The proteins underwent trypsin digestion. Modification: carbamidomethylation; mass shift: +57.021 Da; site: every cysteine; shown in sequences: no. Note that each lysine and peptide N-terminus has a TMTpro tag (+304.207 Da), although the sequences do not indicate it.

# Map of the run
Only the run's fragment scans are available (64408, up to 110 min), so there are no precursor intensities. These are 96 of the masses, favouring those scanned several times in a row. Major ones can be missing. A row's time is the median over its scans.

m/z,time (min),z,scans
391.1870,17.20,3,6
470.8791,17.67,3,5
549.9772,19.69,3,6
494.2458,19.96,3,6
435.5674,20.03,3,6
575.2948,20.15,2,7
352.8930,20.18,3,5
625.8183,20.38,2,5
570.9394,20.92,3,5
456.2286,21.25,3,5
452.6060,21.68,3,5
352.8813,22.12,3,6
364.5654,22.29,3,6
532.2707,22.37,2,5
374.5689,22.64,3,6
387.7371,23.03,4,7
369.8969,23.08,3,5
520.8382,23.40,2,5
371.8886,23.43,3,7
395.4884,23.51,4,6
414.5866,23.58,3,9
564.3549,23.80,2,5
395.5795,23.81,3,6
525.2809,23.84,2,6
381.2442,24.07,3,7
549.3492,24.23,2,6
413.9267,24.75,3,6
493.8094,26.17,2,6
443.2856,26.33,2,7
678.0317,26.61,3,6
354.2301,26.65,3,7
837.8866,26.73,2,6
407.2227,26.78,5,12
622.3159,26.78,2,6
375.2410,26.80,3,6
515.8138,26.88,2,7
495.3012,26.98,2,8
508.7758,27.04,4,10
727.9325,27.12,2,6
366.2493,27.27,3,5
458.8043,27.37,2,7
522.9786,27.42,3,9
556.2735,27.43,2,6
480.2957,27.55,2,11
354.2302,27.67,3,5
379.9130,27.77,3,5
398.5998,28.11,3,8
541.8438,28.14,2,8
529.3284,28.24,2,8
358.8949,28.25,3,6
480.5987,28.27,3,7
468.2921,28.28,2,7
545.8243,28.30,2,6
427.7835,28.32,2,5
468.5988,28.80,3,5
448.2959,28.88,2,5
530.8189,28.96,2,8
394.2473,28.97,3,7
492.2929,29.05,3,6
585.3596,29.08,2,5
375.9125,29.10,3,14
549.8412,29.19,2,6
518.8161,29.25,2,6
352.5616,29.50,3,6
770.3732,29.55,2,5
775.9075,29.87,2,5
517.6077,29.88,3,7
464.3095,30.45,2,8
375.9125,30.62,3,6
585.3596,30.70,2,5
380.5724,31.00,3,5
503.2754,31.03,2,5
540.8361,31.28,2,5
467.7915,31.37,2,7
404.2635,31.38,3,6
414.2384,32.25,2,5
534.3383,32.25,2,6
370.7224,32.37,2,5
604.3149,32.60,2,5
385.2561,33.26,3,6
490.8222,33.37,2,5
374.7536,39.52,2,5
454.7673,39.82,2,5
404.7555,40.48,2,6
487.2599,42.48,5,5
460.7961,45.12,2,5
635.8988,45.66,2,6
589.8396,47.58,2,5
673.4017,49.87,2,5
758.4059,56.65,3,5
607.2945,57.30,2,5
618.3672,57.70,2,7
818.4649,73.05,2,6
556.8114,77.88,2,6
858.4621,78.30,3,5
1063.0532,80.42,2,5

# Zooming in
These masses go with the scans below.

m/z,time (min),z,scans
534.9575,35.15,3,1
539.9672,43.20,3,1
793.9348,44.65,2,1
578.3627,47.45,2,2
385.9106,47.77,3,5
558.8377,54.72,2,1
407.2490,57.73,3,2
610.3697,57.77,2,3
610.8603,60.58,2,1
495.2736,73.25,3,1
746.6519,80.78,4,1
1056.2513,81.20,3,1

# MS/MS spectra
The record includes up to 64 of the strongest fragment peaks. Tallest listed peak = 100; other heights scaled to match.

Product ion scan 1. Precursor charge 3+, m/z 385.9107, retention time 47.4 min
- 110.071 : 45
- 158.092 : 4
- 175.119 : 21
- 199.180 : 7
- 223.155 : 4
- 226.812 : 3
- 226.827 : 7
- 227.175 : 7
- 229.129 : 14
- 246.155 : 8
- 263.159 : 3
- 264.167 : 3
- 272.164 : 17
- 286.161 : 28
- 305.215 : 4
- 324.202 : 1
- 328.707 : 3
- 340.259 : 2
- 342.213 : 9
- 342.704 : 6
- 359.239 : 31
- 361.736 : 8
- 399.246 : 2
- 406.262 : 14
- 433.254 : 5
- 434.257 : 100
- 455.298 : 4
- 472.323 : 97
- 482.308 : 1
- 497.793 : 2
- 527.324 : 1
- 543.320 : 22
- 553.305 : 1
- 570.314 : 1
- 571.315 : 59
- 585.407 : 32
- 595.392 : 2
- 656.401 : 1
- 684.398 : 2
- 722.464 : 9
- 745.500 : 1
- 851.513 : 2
Fragment ions:
110.071: imm(H)
158.092: y1-NH3+
175.119: y1+
199.180: IL-CO internal
227.175: IL internal
229.129: y2-NH3+
246.155: y2+
286.161: b2++
305.215: cleaved tag
340.259: ILL internal
342.213: y3-NH3+
342.704: b3++
359.239: y3+
361.736: y6++
399.246: b4++
406.262: a1+
434.257: b1+
455.298: y4-NH3+
472.323: y4+
543.320: a2+
553.305: b2-H2O+
571.315: b2+
585.407: y5+
656.401: a3+
684.398: b3+
722.464: y6+
Possible peptides:
#1 EHILLAR	near certain, 99%

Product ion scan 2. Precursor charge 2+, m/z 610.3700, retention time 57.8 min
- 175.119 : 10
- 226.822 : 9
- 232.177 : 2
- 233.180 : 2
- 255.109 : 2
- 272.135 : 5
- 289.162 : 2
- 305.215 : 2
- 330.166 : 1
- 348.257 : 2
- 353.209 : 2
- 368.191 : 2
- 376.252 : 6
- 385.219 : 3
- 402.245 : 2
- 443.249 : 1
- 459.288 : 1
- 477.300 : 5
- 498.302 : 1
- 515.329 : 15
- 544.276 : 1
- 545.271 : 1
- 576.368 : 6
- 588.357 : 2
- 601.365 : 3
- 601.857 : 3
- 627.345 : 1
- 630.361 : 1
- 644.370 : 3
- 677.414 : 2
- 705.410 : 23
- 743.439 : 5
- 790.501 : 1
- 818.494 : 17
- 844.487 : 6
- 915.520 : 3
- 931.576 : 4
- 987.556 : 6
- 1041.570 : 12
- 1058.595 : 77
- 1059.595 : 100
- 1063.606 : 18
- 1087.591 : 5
Fragment ions:
175.119: y1+
272.135: y2-NH3+
289.162: y2+
305.215: cleaved tag
330.166: TVE internal
348.257: a1+
376.252: b1+
385.219: y3-NH3+
402.245: y3+
443.249: TVEL internal
459.288: b2-H2O+
477.300: b2+
498.302: y4-NH3+
515.329: y4+
576.368: b3+
601.365: precursor-H2O++
601.857: precursor-NH3++
627.345: y5-NH3+
644.370: y5+
677.414: a4+
705.410: b4+
743.439: y6+
790.501: a5+
818.494: b5+
844.487: y7+
931.576: b6+
Possible peptides:
#1 ATVELLNR	near certain, 99%

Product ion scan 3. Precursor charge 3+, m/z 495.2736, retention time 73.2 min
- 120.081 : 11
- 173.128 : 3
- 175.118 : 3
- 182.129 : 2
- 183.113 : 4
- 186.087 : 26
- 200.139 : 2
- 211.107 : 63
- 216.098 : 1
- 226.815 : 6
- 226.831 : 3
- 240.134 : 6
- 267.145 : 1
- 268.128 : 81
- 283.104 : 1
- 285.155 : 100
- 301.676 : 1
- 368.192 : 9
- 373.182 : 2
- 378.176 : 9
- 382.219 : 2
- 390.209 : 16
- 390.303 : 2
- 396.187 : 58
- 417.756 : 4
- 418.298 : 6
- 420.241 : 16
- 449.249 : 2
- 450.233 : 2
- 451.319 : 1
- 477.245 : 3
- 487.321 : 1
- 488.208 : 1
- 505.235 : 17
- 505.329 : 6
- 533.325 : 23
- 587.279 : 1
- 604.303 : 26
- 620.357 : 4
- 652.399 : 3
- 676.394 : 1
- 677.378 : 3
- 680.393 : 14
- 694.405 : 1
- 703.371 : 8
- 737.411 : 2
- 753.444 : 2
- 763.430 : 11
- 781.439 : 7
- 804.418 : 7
Fragment ions:
120.081: imm(F)
175.118: y1+
373.182: y3-NH3+
390.209: y3+
420.241: b1+
488.208: y4-NH3+
505.235: y4+
505.329: a2+
533.325: b2+
587.279: y5-NH3+
604.303: y5+
652.399: a3+
680.393: b3+
703.371: y6+
753.444: a4+
763.430: b4-H2O+
781.439: b4+
804.418: y7+
Possible peptides:
#1 DLFTVVDSQR	near certain, 99%

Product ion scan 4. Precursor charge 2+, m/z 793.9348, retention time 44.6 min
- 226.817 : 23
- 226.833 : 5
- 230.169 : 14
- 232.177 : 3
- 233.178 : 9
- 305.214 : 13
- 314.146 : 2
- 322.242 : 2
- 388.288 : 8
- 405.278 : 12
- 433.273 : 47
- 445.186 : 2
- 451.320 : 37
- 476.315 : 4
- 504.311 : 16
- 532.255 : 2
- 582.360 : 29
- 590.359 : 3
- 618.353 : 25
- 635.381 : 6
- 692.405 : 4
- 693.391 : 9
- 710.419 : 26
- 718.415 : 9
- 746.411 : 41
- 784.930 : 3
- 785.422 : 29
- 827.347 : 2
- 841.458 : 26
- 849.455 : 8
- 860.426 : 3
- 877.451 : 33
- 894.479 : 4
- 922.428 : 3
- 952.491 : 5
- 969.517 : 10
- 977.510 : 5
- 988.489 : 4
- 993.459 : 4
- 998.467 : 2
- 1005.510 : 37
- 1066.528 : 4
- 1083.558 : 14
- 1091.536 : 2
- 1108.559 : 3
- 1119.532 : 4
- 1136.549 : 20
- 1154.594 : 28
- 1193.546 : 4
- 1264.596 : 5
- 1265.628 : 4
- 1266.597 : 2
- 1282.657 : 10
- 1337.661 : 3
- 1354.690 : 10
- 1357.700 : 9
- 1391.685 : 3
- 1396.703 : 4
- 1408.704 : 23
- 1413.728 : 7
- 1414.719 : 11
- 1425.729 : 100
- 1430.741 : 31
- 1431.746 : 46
Fragment ions:
305.214: cleaved tag
314.146: ANQ internal
405.278: a1+
433.273: b1+
445.186: ANQM internal
451.320: y1+
476.315: a2+
504.311: b2+
582.360: y2+
590.359: a3+
618.353: b3+
692.405: y3-H2O+
693.391: y3-NH3+
710.419: y3+
718.415: a4+
746.411: b4+
784.930: precursor-H2O++
785.422: precursor-NH3++
841.458: y4+
849.455: a5+
860.426: b5-NH3+
877.451: b5+
952.491: y5-NH3+
969.517: y5+
977.510: a6+
988.489: b6-NH3+
1005.510: b6+
1066.528: y6-NH3+
1083.558: y6+
1108.559: a7+
1119.532: b7-NH3+
1136.549: b7+
1154.594: y7+
Possible peptides:
#1 QANQMQMK	near certain, 99%

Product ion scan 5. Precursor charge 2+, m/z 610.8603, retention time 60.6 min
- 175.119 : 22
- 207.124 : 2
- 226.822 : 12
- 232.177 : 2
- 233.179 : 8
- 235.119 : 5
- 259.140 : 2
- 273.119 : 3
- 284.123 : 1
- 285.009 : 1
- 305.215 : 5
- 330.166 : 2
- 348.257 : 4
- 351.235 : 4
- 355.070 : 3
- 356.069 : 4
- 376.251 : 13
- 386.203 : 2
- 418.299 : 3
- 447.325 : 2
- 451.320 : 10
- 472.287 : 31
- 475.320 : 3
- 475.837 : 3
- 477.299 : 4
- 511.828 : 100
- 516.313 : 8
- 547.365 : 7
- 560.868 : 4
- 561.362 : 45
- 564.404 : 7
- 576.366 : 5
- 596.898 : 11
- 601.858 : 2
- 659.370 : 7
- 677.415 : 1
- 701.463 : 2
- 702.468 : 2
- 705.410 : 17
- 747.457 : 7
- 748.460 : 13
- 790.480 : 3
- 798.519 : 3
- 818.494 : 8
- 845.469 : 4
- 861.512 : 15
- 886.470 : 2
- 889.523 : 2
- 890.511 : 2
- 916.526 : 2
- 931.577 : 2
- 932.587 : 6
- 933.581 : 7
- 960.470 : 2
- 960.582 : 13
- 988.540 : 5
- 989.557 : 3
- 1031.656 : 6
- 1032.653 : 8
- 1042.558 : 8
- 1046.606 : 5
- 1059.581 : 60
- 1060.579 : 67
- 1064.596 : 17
Relative to scan 2, this peptide measures about 0.98 Da heavier. Shared peaks include that scan's b1+, b2+, b3+, b4+, b5+, b6+ and y1+. Moved by the same mass: that scan's y4+ to 516.313, y7+ to 845.469.
Fragment ions:
175.119: y1+
273.119: y2-NH3+
305.215: cleaved tag
348.257: a1+
376.251: b1+
386.203: y3-NH3+
477.299: b2+
516.313: y4+
576.366: b3+
601.858: precursor-H2O++
677.415: a4+
705.410: b4+
818.494: b5+
845.469: y7+
931.577: b6+
1046.606: b7+
Possible peptides:
#1 ATVELLN(+0.98)R	near certain, 99%

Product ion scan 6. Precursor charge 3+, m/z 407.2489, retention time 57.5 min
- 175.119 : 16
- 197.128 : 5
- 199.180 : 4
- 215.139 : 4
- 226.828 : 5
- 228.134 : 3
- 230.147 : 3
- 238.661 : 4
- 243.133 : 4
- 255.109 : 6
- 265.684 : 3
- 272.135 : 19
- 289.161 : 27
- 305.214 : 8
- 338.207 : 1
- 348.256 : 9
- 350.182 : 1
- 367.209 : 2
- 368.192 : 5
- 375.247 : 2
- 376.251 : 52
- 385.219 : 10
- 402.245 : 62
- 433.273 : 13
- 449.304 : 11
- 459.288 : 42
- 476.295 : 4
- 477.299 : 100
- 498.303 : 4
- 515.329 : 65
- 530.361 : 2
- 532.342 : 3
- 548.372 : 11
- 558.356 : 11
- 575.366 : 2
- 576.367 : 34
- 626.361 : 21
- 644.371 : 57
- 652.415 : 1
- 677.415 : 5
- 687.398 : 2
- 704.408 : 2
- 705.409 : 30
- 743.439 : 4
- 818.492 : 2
The same neutral mass as scan 2, in a different charge state and at about the same time. The peaks in common include scan 2's b4+, b5+, y1+, y2+, y3+, y4+, y5+ and y6+.
Fragment ions:
175.119: y1+
215.139: EL-CO internal
228.134: LN internal
243.133: EL internal
272.135: y2-NH3+
289.161: y2+
305.214: cleaved tag
348.256: a1+
376.251: b1+
385.219: y3-NH3+
402.245: y3+
449.304: a2+
459.288: b2-H2O+
477.299: b2+
498.303: y4-NH3+
515.329: y4+
548.372: a3+
558.356: b3-H2O+
576.367: b3+
626.361: y5-H2O+
644.371: y5+
677.415: a4+
687.398: b4-H2O+
705.409: b4+
743.439: y6+
818.492: b5+
Possible peptides:
#1 ATVELLNR	near certain, 99%

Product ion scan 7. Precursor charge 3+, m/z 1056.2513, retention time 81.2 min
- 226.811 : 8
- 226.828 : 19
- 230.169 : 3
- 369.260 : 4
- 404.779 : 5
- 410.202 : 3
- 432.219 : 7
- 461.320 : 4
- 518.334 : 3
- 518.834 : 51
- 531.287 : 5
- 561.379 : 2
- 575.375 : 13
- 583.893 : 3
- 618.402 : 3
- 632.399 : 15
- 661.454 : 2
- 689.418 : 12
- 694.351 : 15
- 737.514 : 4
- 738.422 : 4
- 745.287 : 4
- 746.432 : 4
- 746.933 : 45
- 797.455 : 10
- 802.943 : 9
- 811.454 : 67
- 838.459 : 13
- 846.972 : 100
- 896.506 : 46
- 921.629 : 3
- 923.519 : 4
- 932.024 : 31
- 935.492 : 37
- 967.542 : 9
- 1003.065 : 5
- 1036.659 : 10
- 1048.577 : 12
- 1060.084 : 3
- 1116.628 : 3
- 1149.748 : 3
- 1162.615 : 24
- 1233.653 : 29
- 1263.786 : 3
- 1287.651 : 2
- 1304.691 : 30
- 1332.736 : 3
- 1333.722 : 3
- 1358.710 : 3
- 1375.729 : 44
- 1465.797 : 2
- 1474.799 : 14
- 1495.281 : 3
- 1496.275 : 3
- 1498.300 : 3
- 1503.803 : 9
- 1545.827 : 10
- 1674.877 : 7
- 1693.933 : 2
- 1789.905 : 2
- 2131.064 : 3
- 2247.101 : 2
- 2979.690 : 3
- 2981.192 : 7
Fragment ions:
369.260: b1++
404.779: b2++
432.219: y3+
461.320: b3++
518.834: b4++
531.287: y4+
575.375: b5++
632.399: b6++
689.418: b7++
694.351: y5+
737.514: b1+
738.422: b8-NH3++
746.933: b8++
802.943: b9-NH3++
811.454: b9++
838.459: b10-NH3++
846.972: b10++
896.506: b11++
921.629: b3+
923.519: b12-NH3++
932.024: b12++
935.492: y8+
967.542: b13++
1003.065: b14++
1036.659: b4+
1048.577: y9+
1060.084: b15++
1116.628: b16++
1149.748: b5+
1162.615: y10+
1233.653: y11+
1263.786: b6+
1304.691: y12+
1358.710: y13-NH3+
1375.729: y13+
1474.799: y14+
1545.827: y15+
1674.877: y16+
1789.905: y17+
2131.064: y20+
Possible peptides:
#1 KALDINNDEAVAAANLGAIYVQER	near certain, 99%

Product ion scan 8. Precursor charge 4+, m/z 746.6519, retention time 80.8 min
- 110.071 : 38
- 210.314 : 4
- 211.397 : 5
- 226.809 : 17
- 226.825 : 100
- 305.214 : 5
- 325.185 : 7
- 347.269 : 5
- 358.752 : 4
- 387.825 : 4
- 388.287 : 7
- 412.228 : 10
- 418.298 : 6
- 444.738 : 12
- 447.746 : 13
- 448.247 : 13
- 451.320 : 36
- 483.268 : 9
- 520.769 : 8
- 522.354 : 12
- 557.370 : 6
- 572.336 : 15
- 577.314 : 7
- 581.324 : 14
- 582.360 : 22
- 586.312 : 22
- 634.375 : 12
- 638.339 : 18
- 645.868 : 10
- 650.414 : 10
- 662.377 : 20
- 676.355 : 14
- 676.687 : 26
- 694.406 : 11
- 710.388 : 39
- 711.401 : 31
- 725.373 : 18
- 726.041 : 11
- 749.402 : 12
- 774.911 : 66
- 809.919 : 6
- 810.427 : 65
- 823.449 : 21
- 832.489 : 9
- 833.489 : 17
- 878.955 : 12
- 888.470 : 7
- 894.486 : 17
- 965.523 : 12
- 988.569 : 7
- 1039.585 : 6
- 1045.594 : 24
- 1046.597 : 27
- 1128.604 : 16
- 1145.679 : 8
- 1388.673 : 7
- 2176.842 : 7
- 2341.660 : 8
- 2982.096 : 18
Fragment ions:
110.071: imm(H)
305.214: cleaved tag
418.298: b1+
451.320: y1+
557.370: b2-NH3+
572.336: b7++
582.360: y2+
586.312: b12+++
638.339: b14+++
645.868: b8++
676.355: b15+++
676.687: b15+++ isotope
710.388: b9++
711.401: y3+
725.373: b16+++
774.911: b10++
810.427: b11++
878.955: b12++
1128.604: y7+
Possible peptides:
#1 LRPETEIFEEAHVGNFVEMK	near certain, 99%
Likely also present: EFIEAAQVGGVSTSGIVIR, charge 3, m/z 746.42; its peaks: b2+ 581.324, b3+ 694.406, b4+ 823.449, y8+ 832.489, b5+ 894.486, b6+ 965.523, y10+ 988.569, y11+ 1045.594

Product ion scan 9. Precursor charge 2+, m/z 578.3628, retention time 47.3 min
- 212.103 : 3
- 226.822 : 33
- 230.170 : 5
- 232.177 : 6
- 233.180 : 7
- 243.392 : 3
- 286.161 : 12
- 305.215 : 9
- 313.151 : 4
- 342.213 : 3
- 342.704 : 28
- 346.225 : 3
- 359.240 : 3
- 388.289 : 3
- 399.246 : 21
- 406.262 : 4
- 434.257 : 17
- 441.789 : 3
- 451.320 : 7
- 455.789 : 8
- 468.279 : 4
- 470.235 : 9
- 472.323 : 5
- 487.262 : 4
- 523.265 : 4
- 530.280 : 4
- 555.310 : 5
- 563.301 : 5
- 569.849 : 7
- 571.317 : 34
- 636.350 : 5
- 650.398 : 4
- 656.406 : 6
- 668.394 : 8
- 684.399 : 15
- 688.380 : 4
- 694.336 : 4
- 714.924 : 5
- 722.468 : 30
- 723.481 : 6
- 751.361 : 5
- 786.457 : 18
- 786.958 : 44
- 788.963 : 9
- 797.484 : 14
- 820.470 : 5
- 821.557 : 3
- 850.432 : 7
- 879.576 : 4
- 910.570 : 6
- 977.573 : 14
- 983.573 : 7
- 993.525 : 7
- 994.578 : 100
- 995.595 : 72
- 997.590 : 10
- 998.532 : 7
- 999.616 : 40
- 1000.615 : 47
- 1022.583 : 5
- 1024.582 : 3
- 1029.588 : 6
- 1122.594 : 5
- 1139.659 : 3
The same neutral mass as scan 1, at another charge and at about the same time. Recurring here: that scan's b1+, b2+, b3+, b4++, y3+, y4+ and y6+.
Fragment ions:
305.215: cleaved tag
342.213: y3-NH3+
359.240: y3+
399.246: b4++
406.262: a1+
434.257: b1+
455.789: b5++
472.323: y4+
569.849: precursor-NH3++
571.317: b2+
656.406: a3+
684.399: b3+
722.468: y6+
797.484: b4+
910.570: b5+
Possible peptides:
#1 EHILLAR	very likely, 95%

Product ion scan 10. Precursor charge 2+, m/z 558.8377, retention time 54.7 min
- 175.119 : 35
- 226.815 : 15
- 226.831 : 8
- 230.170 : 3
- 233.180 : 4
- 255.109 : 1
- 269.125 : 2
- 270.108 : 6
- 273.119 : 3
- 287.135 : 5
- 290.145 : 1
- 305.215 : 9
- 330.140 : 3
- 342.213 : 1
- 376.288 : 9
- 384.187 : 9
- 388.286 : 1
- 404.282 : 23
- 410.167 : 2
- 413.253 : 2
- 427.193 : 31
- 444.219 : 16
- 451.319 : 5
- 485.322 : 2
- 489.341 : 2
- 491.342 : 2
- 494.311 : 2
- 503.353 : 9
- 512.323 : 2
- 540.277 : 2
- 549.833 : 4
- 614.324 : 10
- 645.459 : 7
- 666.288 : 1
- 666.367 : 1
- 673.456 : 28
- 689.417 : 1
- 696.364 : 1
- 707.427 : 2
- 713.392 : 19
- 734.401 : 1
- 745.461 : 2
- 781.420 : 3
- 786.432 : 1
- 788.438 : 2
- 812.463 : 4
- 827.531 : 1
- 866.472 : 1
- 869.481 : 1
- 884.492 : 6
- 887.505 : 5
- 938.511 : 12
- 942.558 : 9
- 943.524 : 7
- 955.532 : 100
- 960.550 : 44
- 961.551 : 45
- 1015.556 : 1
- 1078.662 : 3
Fragment ions:
175.119: y1+
270.108: PGD internal
273.119: y2-NH3+
290.145: y2+
305.215: cleaved tag
330.140: y3-NH3+
376.288: a1+
404.282: b1+
427.193: y4-NH3+
444.219: y4+
503.353: b2+
540.277: y5-NH3+
549.833: precursor-H2O++
614.324: y6+
645.459: a4+
673.456: b4+
696.364: y7-NH3+
713.392: y7+
827.531: b6+
942.558: b7+
Possible peptides:
#1 VVGLPGDR	near certain, 99%

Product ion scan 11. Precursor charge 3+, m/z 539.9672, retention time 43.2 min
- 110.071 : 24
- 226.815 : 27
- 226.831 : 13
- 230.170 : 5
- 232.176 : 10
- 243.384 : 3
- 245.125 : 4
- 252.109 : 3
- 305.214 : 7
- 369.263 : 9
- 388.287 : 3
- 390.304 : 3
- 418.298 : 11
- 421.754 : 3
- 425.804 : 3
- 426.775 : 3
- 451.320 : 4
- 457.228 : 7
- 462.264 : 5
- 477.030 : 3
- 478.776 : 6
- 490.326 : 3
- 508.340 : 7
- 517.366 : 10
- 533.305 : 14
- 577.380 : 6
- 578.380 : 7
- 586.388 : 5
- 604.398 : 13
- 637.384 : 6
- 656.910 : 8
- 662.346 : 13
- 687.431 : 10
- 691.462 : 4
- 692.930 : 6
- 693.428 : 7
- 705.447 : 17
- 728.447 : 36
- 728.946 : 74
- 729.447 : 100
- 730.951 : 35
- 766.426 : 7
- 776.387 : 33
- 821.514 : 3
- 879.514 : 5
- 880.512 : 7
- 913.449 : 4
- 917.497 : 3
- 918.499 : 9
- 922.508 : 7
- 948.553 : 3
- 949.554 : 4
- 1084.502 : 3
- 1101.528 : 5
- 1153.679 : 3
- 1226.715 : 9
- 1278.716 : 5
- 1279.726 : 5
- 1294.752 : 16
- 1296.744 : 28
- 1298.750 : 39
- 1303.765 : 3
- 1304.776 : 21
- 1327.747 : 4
Fragment ions:
110.071: imm(H)
245.125: y2-NH3+
305.214: cleaved tag
390.304: a1+
418.298: b1+
421.754: b5++
457.228: y8++
462.264: y4+
478.776: b6++
517.366: b2+
533.305: y5+
586.388: b3-H2O+
604.398: b3+
662.346: y6+
687.431: b4-H2O+
705.447: b4+
776.387: y7+
913.449: y8+
1084.502: y10-NH3+
1101.528: y10+
Possible peptides:
#1 LVSTHNEASLSR	near certain, 99%

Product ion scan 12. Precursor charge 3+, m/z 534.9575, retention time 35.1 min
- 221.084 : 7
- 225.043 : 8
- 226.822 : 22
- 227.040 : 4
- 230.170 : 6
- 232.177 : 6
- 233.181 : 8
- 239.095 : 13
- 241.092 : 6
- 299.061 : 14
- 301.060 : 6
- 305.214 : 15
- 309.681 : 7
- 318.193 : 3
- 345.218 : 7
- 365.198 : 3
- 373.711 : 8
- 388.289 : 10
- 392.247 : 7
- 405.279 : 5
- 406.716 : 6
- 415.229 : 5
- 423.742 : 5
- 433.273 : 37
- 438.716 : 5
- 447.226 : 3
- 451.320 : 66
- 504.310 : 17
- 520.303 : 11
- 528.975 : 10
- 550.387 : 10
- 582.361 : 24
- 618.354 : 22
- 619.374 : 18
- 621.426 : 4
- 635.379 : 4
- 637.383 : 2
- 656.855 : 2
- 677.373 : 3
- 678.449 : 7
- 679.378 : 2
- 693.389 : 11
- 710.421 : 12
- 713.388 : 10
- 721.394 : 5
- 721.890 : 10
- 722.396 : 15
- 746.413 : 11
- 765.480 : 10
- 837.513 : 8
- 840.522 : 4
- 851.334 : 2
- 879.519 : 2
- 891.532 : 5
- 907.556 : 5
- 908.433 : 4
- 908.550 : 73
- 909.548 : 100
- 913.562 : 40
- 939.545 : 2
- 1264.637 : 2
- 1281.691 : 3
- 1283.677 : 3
Compared with scan 4, the neutral mass is about 16.00 Da heavier. Recurring here: that scan's b1+, b2+, b3+, b4+, y1+, y2+ and y3+.
Fragment ions:
305.214: cleaved tag
405.279: a1+
433.273: b1+
451.320: y1+
504.310: b2+
582.361: y2+
618.354: b3+
693.389: y3-NH3+
710.421: y3+
746.413: b4+
Possible peptides:
#1 QANQM(+15.99)QMK	near certain, 99%

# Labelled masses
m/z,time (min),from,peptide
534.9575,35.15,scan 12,QANQM(+15.99)QMK
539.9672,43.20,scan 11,LVSTHNEASLSR
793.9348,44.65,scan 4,QANQMQMK
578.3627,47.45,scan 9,EHILLAR
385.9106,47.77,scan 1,EHILLAR
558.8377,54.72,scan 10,VVGLPGDR
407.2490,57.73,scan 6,ATVELLNR
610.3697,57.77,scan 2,ATVELLNR
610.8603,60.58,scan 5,ATVELLN(+0.98)R
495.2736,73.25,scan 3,DLFTVVDSQR
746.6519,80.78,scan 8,LRPETEIFEEAHVGNFVEMK
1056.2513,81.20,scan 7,KALDINNDEAVAAANLGAIYVQER